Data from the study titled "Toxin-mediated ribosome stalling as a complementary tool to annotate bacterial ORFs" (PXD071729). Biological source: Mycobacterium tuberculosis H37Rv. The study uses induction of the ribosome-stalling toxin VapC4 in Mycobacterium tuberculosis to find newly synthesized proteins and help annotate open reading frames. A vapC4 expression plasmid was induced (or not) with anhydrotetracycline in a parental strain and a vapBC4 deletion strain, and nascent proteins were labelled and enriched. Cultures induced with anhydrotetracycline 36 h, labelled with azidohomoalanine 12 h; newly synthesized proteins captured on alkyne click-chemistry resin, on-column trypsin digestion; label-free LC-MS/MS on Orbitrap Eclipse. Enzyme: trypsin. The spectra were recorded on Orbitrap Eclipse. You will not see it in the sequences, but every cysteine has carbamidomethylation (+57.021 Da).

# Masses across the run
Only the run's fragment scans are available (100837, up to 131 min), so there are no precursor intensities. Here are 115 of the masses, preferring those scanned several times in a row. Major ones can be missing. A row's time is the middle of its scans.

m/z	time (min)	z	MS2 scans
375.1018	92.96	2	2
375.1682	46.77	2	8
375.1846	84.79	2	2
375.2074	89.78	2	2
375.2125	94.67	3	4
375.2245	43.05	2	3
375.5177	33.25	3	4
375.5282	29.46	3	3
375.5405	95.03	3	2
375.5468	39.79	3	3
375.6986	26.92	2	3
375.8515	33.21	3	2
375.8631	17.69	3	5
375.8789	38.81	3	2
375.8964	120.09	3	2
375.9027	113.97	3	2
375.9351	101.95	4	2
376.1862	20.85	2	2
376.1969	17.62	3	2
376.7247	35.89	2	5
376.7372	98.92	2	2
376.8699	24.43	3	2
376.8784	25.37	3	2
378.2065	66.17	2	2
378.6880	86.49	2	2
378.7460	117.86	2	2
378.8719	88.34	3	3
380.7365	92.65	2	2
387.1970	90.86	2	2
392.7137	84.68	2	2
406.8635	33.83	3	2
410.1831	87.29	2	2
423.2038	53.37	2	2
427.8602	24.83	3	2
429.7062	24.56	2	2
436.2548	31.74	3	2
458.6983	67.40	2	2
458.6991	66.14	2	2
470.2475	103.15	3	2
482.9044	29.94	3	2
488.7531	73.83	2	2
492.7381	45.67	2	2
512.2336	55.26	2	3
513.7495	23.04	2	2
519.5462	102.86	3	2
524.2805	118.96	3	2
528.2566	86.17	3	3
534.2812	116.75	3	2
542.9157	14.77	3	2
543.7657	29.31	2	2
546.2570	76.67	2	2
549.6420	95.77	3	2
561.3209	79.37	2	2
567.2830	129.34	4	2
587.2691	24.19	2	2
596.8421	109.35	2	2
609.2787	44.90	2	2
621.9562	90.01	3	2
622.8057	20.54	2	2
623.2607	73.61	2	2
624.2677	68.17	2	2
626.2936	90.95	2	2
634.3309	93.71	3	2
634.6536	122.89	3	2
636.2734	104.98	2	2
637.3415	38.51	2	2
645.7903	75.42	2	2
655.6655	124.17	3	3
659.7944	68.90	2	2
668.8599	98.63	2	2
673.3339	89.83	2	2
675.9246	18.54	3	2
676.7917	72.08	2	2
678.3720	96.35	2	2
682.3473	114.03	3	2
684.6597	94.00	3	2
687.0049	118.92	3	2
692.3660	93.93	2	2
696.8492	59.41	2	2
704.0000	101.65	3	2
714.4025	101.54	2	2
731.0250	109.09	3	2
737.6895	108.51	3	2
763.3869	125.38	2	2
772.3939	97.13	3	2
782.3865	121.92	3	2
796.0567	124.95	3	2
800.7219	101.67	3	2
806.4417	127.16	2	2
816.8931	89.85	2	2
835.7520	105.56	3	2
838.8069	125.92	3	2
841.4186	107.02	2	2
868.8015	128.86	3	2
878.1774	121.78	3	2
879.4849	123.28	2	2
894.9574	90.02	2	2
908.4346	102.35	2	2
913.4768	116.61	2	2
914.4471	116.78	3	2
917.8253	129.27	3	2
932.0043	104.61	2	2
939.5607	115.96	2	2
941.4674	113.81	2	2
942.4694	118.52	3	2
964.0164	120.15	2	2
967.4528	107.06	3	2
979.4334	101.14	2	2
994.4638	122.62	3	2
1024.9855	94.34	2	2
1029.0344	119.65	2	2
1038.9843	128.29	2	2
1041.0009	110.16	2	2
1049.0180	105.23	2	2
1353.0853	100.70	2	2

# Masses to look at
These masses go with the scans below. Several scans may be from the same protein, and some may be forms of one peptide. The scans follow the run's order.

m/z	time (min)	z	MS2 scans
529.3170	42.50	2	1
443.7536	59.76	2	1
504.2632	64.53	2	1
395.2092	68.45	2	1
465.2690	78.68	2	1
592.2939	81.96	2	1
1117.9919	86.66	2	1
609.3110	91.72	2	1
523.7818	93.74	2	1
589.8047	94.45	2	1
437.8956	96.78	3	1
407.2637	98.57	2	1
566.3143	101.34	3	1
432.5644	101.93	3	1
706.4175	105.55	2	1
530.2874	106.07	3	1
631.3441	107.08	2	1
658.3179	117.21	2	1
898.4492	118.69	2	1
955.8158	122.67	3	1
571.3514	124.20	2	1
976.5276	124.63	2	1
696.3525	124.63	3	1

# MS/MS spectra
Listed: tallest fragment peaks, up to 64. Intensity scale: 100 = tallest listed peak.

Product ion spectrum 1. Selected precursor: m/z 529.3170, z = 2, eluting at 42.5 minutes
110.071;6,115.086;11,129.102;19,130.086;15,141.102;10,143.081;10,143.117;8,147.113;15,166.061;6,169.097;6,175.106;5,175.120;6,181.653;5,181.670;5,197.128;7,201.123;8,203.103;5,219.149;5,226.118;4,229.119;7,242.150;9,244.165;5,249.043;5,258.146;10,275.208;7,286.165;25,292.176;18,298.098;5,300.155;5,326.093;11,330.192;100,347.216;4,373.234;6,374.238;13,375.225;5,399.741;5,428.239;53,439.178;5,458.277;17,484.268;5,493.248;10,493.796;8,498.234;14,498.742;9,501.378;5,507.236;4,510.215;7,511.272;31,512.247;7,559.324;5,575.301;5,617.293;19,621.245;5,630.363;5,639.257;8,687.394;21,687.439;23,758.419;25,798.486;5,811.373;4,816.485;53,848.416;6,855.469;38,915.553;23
Peak annotations:
y1: 147.113
y2: 275.208
y4: 501.378
y6: 687.439
y7: 816.485
y8: 915.553
y8²⁺: 458.277
y9²⁺: 493.796
b2: 143.081
b3: 242.150
y1-H2O: 129.102
y1-NH3: 130.086
y7-H2O²⁺: 399.741
a2: 115.086
internal AVE: 300.155
Candidate peptides:
- AAVEGEILKK: 0.99

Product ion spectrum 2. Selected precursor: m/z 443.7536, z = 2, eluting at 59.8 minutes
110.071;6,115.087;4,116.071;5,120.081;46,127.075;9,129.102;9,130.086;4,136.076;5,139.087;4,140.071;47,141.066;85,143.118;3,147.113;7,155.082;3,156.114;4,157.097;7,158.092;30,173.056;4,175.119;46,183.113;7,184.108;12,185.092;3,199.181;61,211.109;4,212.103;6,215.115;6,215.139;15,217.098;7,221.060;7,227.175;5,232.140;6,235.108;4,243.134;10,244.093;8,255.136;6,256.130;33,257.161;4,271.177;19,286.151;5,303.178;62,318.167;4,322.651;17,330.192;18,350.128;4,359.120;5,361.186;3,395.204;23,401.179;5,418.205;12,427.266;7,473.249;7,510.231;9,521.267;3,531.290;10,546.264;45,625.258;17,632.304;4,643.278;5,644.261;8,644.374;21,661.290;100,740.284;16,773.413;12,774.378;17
Peak annotations:
y1: 175.119
y3: 303.178
y4: 418.205
y5: 531.290
y6: 644.374
y7: 773.413
b2: 243.134
y1-NH3: 158.092
y3-NH3: 286.151
y4-NH3: 401.179
a2: 215.139
internal DGA: 244.093
Candidate peptides:
- IELIDGAR: 0.99
Likely interfering peptide: FDDDYGR, charge 2, m/z 444.18; its peaks: y2 232.140, y3 395.204, y4 510.231, y5 625.258, y6 740.284

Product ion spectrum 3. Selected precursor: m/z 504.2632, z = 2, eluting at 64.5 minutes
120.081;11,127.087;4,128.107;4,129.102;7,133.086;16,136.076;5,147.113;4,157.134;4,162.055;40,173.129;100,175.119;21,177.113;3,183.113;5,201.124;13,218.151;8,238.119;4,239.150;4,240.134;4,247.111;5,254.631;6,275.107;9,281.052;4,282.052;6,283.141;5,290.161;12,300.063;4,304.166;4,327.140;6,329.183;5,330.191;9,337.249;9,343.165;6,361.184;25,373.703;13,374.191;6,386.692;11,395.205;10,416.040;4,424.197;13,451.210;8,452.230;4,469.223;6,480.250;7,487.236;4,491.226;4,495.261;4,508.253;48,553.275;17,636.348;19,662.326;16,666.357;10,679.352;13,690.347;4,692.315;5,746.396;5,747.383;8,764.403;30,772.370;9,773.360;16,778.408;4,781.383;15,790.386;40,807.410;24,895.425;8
Peak annotations:
y1: 147.113
y2: 218.151
y4: 480.250
y5²⁺: 290.161
y7: 778.408
b7: 790.386
y1-H2O: 129.102
y2-NH3: 201.124
y6-NH3: 690.347
b3-H2O: 283.141
b7-H2O: 772.370
b7-NH3: 773.360
prec-H2O²⁺: 495.261
immonium F: 120.081
Candidate peptides:
- QTAQVFDAK: 0.98
Likely interfering peptide: LNDITYNR, charge 2, m/z 504.76; its peaks: y1 175.119, b3 343.165, y3 452.230, y4 553.275, y5 666.357, y6 781.383, y7 895.425

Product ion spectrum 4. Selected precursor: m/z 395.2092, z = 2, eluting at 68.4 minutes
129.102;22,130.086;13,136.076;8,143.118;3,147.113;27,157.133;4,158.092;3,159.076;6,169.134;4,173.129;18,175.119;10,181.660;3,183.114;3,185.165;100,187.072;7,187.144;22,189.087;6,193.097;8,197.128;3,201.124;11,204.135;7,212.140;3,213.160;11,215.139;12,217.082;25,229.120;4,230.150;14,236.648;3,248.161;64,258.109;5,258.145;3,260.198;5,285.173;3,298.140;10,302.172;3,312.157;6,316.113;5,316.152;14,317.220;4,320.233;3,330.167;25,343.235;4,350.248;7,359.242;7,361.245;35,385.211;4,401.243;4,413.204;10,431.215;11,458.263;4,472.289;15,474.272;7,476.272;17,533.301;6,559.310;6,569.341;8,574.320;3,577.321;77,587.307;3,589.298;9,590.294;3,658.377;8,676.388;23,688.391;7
Peak annotations:
y1: 175.119
y3: 359.242
y4: 474.272
y5: 589.298
b2: 201.124
b3: 316.152
y1-NH3: 158.092
y4-NH3²⁺: 229.120
b2-H2O: 183.114
b3-H2O: 298.140
a2: 173.129
Candidate peptides:
- SLDDAIR: 0.90

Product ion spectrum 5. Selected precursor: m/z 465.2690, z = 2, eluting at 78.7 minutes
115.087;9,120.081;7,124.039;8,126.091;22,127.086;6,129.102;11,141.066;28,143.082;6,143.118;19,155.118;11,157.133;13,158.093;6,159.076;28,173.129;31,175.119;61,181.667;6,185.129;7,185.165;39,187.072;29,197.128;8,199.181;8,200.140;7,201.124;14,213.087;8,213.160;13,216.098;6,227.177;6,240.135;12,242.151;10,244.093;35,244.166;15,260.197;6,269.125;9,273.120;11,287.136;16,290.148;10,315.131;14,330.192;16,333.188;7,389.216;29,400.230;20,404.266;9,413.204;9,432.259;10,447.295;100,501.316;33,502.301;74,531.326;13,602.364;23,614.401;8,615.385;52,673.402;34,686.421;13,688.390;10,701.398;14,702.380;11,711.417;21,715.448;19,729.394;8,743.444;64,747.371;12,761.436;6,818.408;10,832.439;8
Against scan 1, this peptide measures about 128.10 Da lighter. The peaks in common include scan 1's b2 and b3. Moved by the same mass: that scan's y7 to 688.390 (y6 here).
Peak annotations:
y2: 260.197
y6: 688.390
b2: 143.082
b3: 242.151
y1-H2O: 129.102
a2: 115.087
Candidate peptides:
- AAVEGEILK: 0.85
- anything else: 0.15
Likely interfering peptide: GEGAILVDR, charge 2, m/z 465.26; its peaks: y1 175.119, b2 187.072, b3 244.093, y2 290.148, b4 315.131, y3 389.216, y4 502.301, y5 615.385, y6 686.421, y7 743.444

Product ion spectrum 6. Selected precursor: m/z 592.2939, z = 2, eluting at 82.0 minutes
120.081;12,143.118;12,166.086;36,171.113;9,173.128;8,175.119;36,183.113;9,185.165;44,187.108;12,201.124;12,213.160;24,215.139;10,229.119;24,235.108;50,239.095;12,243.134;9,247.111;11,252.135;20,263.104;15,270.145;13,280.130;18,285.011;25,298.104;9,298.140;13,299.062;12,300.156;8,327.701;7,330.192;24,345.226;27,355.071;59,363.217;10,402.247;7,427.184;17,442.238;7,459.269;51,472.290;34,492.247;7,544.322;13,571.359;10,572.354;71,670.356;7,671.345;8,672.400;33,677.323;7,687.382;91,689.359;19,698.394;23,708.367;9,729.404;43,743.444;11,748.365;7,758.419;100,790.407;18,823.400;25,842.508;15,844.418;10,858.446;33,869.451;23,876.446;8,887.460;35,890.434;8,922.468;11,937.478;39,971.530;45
Peak annotations:
y1: 175.119
y3: 345.226
y7: 689.359
y8: 790.407
y9: 937.478
b2: 247.111
y7-H2O: 671.345
b2-CH4SO: 183.113
immonium F: 120.081
Candidate peptides:
- VM[Oxidation]FTGGTEIGR: 0.90
Likely interfering peptide: LVLEGQAAVQR, charge 2, m/z 592.34; its peaks: b2 213.160, y3 402.247, y5 544.322, y7 729.404, y8 858.446, y9 971.530

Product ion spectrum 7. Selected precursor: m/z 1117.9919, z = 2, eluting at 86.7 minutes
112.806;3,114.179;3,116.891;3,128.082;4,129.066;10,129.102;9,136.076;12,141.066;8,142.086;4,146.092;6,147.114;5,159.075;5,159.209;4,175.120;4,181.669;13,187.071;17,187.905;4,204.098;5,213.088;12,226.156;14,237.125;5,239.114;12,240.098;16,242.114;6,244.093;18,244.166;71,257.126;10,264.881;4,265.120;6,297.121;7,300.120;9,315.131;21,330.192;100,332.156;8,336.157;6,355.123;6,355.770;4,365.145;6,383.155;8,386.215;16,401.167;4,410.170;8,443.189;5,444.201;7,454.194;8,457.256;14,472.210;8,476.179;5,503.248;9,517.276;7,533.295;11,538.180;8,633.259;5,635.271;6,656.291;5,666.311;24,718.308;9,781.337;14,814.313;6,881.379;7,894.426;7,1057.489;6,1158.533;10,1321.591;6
Peak annotations:
y1: 147.114
y2: 244.166
y5: 503.248
y6: 666.311
y7: 781.337
y8: 894.426
y9: 1057.489
y10: 1158.533
y11: 1321.591
b2: 187.071
b3: 315.131
b4: 443.189
y1-H2O: 129.102
y2-H2O: 226.156
b3-H2O: 297.121
a2: 159.075
internal PDS: 300.120
internal TAY: 336.157
internal PDST: 401.167
internal PDSTAY: 635.271
immonium Y: 136.076
Candidate peptides:
- ADQQPDSTAYTYIDYGSDPK: 0.99

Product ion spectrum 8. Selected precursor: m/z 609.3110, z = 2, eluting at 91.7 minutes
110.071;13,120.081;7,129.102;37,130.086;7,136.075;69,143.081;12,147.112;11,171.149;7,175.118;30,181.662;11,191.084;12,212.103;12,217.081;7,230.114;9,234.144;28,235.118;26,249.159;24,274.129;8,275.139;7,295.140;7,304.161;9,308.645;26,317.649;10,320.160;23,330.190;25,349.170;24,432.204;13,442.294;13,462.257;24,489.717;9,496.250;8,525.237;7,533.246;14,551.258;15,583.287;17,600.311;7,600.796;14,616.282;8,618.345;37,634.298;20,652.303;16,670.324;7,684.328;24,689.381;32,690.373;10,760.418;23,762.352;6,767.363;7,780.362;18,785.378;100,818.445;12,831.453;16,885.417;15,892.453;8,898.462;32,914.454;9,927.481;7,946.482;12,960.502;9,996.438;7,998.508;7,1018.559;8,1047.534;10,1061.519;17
Peak annotations:
y1: 175.118
y4: 496.250
y5: 583.287
y6: 684.328
y7: 785.378
y8: 898.462
y9: 1061.519
b3: 320.160
y7-H2O: 767.363
a2: 129.102
prec-H2O²⁺: 600.311
prec-NH3²⁺: 600.796
immonium F: 120.081
immonium Y: 136.075
Candidate peptides:
- GVYITTSSFSR: 0.99
Likely interfering peptide: HPGGTTTQTDAAAGVLDSK, charge 3, m/z 609.63; its peaks: y1 147.112, y2 234.144, b2 235.118, y3 349.170, y4 462.257, b6 551.258, y6 618.345, b7 652.303, y7 689.381, y8 760.418, b8 780.362, y9 831.453, y10 946.482, b10 996.438, y11 1047.534

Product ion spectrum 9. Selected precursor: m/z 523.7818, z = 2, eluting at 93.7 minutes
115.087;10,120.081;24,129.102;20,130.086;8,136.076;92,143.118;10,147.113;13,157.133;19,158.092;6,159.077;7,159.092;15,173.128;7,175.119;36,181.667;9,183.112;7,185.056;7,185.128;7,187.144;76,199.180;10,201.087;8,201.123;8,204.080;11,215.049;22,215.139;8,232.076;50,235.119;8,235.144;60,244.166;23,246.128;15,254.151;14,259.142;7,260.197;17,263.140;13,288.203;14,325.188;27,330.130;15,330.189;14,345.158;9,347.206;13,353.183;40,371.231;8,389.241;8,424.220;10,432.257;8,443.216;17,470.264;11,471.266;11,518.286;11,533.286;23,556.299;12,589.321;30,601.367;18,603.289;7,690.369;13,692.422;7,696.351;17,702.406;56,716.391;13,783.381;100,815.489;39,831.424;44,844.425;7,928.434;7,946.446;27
Peak annotations:
y1: 147.113
y2: 260.197
y3: 389.241
y4: 518.286
y5: 589.321
y6: 702.406
y7: 815.489
b2: 232.076
b3: 345.158
y1-H2O: 129.102
y1-NH3: 130.086
y3-H2O: 371.231
a2: 204.080
internal AEE: 330.130
internal IAEE: 443.216
Candidate peptides:
- ACIIAEELK: 0.99
Likely interfering peptide: VYSYWATR, charge 2, m/z 523.26; its peaks: y1 175.119, b2 263.140, y3 347.206, y4 533.286, y5 696.351, y6 783.381, y7 946.446

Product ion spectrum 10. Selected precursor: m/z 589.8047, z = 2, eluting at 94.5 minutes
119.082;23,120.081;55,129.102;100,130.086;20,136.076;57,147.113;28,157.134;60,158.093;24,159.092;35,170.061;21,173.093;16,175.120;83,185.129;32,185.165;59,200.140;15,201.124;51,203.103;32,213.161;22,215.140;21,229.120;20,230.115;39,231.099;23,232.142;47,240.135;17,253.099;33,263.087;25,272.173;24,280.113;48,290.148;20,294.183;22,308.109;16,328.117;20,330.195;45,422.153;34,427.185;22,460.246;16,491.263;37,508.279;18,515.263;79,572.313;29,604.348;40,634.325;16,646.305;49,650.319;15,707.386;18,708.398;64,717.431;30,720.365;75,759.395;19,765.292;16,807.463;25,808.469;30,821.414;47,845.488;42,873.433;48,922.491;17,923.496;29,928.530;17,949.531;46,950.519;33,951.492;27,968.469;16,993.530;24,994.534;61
Peak annotations:
y1: 175.120
y2: 232.142
y5: 491.263
y6: 604.348
y7: 717.431
y8: 845.488
b6: 759.395
y1-NH3: 158.093
y9-CH4SO: 928.530
immonium W: 159.092
Candidate peptides:
- WM[Oxidation]QLLATSGR: 0.99
Likely interfering peptide: TEKTPDDVFK, charge 2, m/z 590.30; its peaks: y1 147.113, b2 231.099, y2 294.183, b4 460.246, y4 508.279, y6 720.365, y7 821.414

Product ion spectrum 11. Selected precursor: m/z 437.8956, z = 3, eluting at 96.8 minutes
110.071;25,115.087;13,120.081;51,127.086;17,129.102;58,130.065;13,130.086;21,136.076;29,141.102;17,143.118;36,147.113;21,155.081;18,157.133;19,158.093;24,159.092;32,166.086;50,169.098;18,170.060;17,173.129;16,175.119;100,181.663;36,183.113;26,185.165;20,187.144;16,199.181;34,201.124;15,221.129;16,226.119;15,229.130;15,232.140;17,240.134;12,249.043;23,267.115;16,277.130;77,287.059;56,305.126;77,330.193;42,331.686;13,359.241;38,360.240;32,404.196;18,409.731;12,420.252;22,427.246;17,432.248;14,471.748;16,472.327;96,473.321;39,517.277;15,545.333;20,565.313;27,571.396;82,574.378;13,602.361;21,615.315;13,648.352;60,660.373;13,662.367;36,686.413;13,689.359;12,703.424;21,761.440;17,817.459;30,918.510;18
Compared with scan 6, this peptide measures about 128.09 Da heavier. Moved by the same mass: that scan's y3 to 473.321 (y4 here), y7 to 817.459 (y8 here), y8 to 918.510 (y9 here).
Peak annotations:
y1: 147.113
y3: 360.240
y4: 473.321
y5: 602.361
y6: 703.424
y8: 817.459
y9: 918.510
y1-H2O: 129.102
y1-NH3: 130.086
b2-CH4SO: 183.113
immonium F: 120.081
Candidate peptides:
- VM[Oxidation]FTGGTEIGRK: 0.90

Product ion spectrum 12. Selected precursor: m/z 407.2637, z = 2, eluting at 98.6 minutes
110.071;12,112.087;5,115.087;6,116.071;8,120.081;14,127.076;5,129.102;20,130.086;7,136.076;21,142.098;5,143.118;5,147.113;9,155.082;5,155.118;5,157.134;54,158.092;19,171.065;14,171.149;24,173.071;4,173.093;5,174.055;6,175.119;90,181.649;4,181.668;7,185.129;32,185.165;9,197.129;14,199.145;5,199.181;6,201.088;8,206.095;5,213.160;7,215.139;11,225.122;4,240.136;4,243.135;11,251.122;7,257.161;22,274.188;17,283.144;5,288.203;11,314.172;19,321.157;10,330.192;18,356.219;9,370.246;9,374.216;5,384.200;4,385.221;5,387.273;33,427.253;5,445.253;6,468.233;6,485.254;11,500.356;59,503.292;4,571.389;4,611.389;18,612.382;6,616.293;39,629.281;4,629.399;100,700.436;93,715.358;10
Peak annotations:
y1: 175.119
y2: 274.188
y3: 387.273
y4: 500.356
y5: 629.399
y6: 700.436
b2: 185.129
b3: 314.172
b4: 427.253
y1-NH3: 158.092
y2-NH3: 257.161
y3-NH3: 370.246
y5-H2O: 611.389
a2: 157.134
internal AE-CO: 173.093
internal LV-CO: 185.165
internal AE: 201.088
internal LV: 213.160
internal EL-CO: 215.139
internal EL-H2O: 225.122
internal EL: 243.135
internal ELL: 356.219
immonium R-NH3: 112.087
Candidate peptides:
- LAELLVR: 0.99

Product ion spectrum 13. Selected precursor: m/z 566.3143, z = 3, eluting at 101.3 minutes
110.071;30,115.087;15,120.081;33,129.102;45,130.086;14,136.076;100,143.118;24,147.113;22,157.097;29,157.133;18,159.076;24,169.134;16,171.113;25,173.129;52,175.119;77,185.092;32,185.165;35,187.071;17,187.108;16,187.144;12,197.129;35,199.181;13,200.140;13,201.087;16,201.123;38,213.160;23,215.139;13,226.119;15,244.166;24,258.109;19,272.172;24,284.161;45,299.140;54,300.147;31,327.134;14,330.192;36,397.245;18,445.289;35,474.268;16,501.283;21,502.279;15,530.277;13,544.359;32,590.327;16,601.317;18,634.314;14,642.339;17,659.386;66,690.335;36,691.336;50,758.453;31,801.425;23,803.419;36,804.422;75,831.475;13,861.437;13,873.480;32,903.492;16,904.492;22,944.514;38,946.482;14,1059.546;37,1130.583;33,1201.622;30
Peak annotations:
y1: 175.119
y4: 445.289
y5: 544.359
y6: 659.386
y6²⁺: 330.192
y7: 758.453
y8: 873.480
y9: 944.514
y10: 1059.546
y10²⁺: 530.277
y11: 1130.583
y12: 1201.622
y12²⁺: 601.317
b2: 185.092
b3: 284.161
b4: 397.245
y13-NH3²⁺: 642.339
a2: 157.097
internal AAD: 258.109
Candidate peptides:
- SPVIVAADADVDVAAKR: 0.99

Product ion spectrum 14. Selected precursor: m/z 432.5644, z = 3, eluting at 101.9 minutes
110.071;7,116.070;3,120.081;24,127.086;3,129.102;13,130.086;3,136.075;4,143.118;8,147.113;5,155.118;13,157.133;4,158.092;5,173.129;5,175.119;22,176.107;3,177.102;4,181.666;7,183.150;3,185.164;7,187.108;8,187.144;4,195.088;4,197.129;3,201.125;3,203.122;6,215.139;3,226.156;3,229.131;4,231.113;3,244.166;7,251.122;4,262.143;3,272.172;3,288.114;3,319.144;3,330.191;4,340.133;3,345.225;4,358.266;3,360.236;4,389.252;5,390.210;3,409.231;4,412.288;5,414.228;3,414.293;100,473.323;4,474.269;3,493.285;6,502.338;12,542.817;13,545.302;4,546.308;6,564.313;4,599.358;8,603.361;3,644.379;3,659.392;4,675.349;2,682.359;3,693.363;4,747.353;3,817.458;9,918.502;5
Relative to scan 11, the neutral mass is about 15.99 Da lighter. The peaks in common include scan 11's y1, y3, y4, y8 and y9.
Peak annotations:
y1: 147.113
y3: 360.236
y4: 473.323
y8: 817.458
y8²⁺: 409.231
y9: 918.502
b2: 231.113
y1-H2O: 129.102
y1-NH3: 130.086
a2: 203.122
immonium F: 120.081
Candidate peptides:
- VMFTGGTEIGRK: 0.98

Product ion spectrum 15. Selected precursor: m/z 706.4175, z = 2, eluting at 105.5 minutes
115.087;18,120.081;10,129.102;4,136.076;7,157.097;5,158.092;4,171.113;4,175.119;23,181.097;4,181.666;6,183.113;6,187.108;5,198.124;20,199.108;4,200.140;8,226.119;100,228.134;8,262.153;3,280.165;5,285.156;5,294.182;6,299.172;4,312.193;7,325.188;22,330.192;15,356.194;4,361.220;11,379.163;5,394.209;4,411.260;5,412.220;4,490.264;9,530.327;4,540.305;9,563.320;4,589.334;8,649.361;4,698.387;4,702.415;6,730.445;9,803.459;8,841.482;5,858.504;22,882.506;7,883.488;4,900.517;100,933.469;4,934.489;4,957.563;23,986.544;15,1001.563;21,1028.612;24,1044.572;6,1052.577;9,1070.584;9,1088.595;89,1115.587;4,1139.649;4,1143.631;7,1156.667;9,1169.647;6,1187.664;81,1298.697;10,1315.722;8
Peak annotations:
y1: 175.119
y4: 530.327
y6: 730.445
y7: 858.504
y8: 957.563
y9: 1028.612
y10: 1156.667
b2: 157.097
b9: 882.506
y1-NH3: 158.092
y7-NH3: 841.482
y10-NH3: 1139.649
a2: 129.102
Candidate peptides:
- VGVQAVQTVELLR: 0.99

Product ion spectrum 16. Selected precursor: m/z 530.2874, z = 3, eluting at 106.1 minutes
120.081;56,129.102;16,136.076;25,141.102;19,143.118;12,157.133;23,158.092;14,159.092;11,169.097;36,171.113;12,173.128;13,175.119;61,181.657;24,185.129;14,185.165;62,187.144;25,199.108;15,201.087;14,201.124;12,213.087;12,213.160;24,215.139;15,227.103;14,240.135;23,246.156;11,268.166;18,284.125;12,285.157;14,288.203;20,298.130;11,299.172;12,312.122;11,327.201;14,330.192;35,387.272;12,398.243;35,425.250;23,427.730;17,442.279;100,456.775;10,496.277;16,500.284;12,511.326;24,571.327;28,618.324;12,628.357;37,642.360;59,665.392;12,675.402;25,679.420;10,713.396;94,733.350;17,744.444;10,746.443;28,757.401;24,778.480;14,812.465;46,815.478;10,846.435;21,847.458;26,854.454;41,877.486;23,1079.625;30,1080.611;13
Peak annotations:
y1: 175.119
y2: 288.203
y5: 628.357
y6: 757.401
y7: 854.454
y7²⁺: 427.730
b2: 213.160
b5: 496.277
y1-NH3: 158.092
a2: 185.165
internal APA: 240.135
internal DPA: 284.125
immonium W: 159.092
Candidate peptides:
- LVDPAPAAPEGPWLR: 0.99
Likely interfering peptide: IVNAIPAVVAAEPGIR, charge 3, m/z 530.65; its peaks: b3 327.201, b4 398.243, y4 442.279, b5 511.326, y6 642.360, y7 713.396, b8 778.480, y8 812.465, y11 1079.625

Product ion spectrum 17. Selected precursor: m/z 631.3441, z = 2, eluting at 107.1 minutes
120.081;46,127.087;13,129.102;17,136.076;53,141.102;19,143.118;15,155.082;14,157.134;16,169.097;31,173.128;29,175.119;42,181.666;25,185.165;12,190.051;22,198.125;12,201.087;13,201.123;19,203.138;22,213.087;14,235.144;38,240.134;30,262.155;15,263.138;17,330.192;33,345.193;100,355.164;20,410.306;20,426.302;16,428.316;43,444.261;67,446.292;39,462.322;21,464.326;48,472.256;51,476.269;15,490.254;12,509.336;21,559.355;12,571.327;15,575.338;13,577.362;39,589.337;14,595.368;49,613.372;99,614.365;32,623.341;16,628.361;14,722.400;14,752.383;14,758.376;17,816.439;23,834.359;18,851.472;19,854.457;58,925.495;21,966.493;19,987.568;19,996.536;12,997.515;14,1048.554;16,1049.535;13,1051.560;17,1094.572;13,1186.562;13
Compared with scan 16, this peptide measures about 327.17 Da lighter. The peaks in common include that scan's y1, y5 and y7.
Peak annotations:
y1: 175.119
y4: 571.327
y5: 628.361
y7: 854.457
y8: 925.495
y9: 996.536
b2: 169.097
y9-NH3²⁺: 490.254
a2: 141.102
Candidate peptides:
- PAPAAPEGPWLR: 0.80
- anything else: 0.20

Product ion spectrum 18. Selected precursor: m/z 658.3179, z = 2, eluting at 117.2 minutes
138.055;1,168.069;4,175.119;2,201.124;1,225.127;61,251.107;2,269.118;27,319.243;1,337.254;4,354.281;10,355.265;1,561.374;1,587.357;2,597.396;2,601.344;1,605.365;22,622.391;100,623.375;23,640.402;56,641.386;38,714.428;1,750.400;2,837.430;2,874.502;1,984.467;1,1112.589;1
Peak annotations:
y1: 175.119
y6: 750.400
y7: 837.430
y8: 984.467
Candidate peptides:
- AM[Oxidation]LM[Oxidation]SPMSFLR: 0.90

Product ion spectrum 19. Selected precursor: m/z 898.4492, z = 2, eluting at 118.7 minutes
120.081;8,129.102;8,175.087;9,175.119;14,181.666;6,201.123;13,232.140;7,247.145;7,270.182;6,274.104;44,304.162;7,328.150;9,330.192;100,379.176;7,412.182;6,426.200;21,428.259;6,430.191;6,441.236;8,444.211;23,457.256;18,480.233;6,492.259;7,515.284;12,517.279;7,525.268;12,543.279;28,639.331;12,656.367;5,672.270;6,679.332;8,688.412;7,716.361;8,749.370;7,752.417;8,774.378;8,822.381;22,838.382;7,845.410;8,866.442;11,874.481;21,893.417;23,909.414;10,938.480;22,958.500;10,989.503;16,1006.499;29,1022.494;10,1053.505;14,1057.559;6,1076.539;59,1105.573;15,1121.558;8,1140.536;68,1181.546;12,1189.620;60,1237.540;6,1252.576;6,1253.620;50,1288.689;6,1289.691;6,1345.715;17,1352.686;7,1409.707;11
Peak annotations:
y1: 175.119
y2: 232.140
y3: 379.176
y4: 492.259
y5: 639.331
y6: 752.417
y8: 938.480
y9: 1053.505
y10: 1140.536
y11: 1253.620
y12: 1352.686
y13: 1409.707
b3: 274.104
b5: 444.211
b6: 543.279
b7: 656.367
y4-CH4SO: 428.259
y6-CH4SO: 688.412
y8-CH4SO: 874.481
y9-CH4SO: 989.503
y10-CH4SO: 1076.539
y11-CH4SO: 1189.620
y12-CH4SO: 1288.689
y13-CH4SO: 1345.715
b5-H2O: 426.200
b6-H2O: 525.268
a6: 515.284
internal LGV: 270.182
immonium F: 120.081
y12-CH4SO isotope: 1289.691
Candidate peptides:
- TGDLGVISDGELFIM[Oxidation]GR: 0.99

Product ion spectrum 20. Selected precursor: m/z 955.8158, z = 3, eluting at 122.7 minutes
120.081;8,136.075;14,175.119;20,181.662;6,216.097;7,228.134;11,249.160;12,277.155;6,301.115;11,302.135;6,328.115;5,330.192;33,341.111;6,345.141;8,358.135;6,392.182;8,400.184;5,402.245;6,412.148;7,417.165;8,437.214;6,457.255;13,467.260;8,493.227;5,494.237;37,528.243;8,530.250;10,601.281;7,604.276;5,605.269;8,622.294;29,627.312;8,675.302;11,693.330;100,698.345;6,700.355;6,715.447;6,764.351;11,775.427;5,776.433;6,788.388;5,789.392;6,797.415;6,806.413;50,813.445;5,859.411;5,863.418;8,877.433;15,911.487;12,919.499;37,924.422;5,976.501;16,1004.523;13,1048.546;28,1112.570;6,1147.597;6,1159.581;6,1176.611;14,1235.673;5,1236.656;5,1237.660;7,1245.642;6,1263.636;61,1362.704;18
Peak annotations:
y1: 175.119
y3: 437.214
y4: 494.237
y5: 622.294
y6: 693.330
y7: 806.413
y8: 919.499
y9: 1048.546
y10: 1176.611
y11: 1263.636
y12: 1362.704
b2: 277.155
b3: 392.182
b4: 493.227
b8: 877.433
b9: 976.501
y5-NH3: 605.269
y7-NH3: 789.392
y10-NH3: 1159.581
b6-H2O: 675.302
b7-H2O: 788.388
b8-H2O: 859.411
a2: 249.160
internal SQ: 216.097
internal VQ: 228.134
internal QGD: 301.115
internal TEA: 302.135
internal SQE: 345.141
internal QGDG: 358.135
internal VQGD: 400.184
internal DTEA: 417.165
immonium F: 120.081
immonium Y: 136.075
Candidate peptides:
- YLDTEAIAVVQGDGAVSQELIAQGFDR: 0.99

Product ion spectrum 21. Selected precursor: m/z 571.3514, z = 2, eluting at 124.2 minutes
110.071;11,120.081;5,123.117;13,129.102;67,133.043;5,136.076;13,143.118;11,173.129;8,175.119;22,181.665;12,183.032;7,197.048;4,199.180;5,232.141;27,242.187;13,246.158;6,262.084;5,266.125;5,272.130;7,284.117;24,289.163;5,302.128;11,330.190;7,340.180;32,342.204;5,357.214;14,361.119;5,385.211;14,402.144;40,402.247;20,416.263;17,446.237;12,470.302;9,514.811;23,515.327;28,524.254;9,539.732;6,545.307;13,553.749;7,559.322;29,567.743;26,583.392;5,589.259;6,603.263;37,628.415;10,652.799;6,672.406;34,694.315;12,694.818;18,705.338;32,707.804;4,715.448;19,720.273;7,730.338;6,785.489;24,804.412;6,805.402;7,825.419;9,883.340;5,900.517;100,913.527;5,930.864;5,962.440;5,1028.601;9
Peak annotations:
y1: 175.119
y2: 232.141
y4: 446.237
y5: 559.322
y6: 672.406
y7: 785.489
y8: 900.517
y9²⁺: 514.811
b2: 242.187
b3: 357.214
b4: 470.302
internal DLL: 342.204
internal IVDG: 385.211
Candidate peptides:
- IKDLLIVDGR: 0.99

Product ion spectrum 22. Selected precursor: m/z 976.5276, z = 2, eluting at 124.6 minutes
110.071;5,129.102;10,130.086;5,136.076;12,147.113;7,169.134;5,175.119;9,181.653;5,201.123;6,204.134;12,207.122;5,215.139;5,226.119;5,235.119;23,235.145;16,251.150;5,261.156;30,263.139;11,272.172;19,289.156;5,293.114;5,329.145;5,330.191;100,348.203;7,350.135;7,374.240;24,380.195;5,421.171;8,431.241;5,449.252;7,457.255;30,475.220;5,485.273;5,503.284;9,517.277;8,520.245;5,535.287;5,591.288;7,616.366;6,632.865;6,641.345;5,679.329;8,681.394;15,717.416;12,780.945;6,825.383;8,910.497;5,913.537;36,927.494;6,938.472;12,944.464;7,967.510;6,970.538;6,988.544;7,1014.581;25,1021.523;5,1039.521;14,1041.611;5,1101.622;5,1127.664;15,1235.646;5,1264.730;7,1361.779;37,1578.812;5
Peak annotations:
y1: 147.113
y2: 204.134
y3: 261.156
y4: 374.240
y5: 503.284
y6: 616.366
y7: 717.416
y9: 913.537
y10: 1014.581
y11: 1127.664
y12: 1264.730
y12²⁺: 632.865
y13: 1361.779
y13²⁺: 681.394
y16²⁺: 780.945
b2: 263.139
b5: 520.245
b8: 825.383
b9: 938.472
b10: 1039.521
b12: 1235.646
b15: 1578.812
y1-H2O: 129.102
y1-NH3: 130.086
y5-H2O: 485.273
b10-H2O: 1021.523
a2: 235.145
prec-H2O²⁺: 967.510
internal VT: 201.123
internal PH-CO: 207.122
internal LT: 215.139
internal PH: 235.119
internal HL: 251.150
internal YE: 293.114
internal EGAA: 329.145
internal PHL: 348.203
internal YEG: 350.135
internal YEGA: 421.171
internal PHLT: 449.252
immonium H: 110.071
immonium Y: 136.076
Candidate peptides:
- VYEGAAPHLTPVTLELGGK: 0.99

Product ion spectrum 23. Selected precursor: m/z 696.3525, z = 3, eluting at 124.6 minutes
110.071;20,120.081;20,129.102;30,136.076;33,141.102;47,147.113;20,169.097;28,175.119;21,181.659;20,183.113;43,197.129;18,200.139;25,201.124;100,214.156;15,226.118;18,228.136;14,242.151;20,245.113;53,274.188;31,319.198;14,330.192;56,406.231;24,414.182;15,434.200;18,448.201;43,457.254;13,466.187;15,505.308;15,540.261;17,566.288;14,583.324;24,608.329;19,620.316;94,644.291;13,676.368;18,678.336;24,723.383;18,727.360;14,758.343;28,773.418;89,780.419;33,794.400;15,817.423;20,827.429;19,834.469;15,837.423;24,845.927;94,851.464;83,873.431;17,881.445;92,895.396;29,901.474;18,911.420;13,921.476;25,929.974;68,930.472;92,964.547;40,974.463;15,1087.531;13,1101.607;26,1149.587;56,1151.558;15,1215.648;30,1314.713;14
Peak annotations:
y1: 147.113
y3: 319.198
y4: 406.231
y7: 780.419
y8: 851.464
y9: 964.547
y10: 1101.607
y11: 1215.648
y11²⁺: 608.329
y12: 1314.713
y13²⁺: 723.383
y15²⁺: 817.423
y16²⁺: 845.927
y17²⁺: 881.445
y18²⁺: 929.974
y18³⁺: 620.316
y1-H2O: 129.102
y2-H2O: 200.139
a2: 201.124
internal PAG: 226.118
internal PAGGM: 414.182
immonium H: 110.071
immonium F: 120.081
y18²⁺ isotope: 930.472
Candidate peptides:
- EVPAGGMMVNHLAFQVSTAK: 0.99

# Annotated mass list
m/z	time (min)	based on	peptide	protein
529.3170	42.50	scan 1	AAVEGEILKK	mrr
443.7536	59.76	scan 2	IELIDGAR	mrr
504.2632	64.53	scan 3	QTAQVFDAK	fadD26
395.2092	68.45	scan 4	SLDDAIR	Aldehyde dehydrogenase (P96824)
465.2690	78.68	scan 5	AAVEGEILK	mrr
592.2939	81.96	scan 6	VM[Oxidation]FTGGTEIGR	Aldehyde dehydrogenase (P96824)
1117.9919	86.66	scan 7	ADQQPDSTAYTYIDYGSDPK	fadD26
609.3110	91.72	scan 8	GVYITTSSFSR	mrr
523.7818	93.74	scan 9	ACIIAEELK	fadD26
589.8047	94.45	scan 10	WM[Oxidation]QLLATSGR	fadD26
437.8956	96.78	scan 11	VM[Oxidation]FTGGTEIGRK	Aldehyde dehydrogenase (P96824)
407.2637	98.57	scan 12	LAELLVR	mrr
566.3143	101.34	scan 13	SPVIVAADADVDVAAKR	Aldehyde dehydrogenase (P96824)
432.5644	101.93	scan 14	VMFTGGTEIGRK	Aldehyde dehydrogenase (P96824)
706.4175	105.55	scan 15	VGVQAVQTVELLR	mrr
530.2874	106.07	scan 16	LVDPAPAAPEGPWLR	fadD26
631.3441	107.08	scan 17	PAPAAPEGPWLR (uncertain)	fadD26, if the peptide is right
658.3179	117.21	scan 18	AM[Oxidation]LM[Oxidation]SPMSFLR	fadD26
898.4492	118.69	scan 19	TGDLGVISDGELFIM[Oxidation]GR	fadD26
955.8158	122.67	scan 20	YLDTEAIAVVQGDGAVSQELIAQGFDR	Aldehyde dehydrogenase (P96824)
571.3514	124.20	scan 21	IKDLLIVDGR	fadD26
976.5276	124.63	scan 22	VYEGAAPHLTPVTLELGGK	Aldehyde dehydrogenase (P96824)
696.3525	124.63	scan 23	EVPAGGMMVNHLAFQVSTAK	Aldehyde dehydrogenase (P96824)

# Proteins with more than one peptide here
- Scans 1, 2, 5, 8, 12 and 15: 6 peptides of Probable restriction system protein Mrr (mrr, I6Y9K2). These scans cover residues 150-159, 245-255, 268-282 and 285-297 of its 306 residues.
- Scans 3, 7, 9, 10, 16, 18, 19 and 21: 8 peptides of Long-chain-fatty-acid--AMP ligase FadD26 (fadD26, P9WQ43). These scans cover residues 16-35, 50-58, 239-249, 254-263 and 422-472 of its 583 residues. Scan 17 may belong here too.
- Scans 4, 6, 11, 13, 14, 20, 22 and 23: 7 peptides of Aldehyde dehydrogenase (Rv0147, P96824). These scans cover residues 201-275, 396-402 and 429-448 of its 506 residues.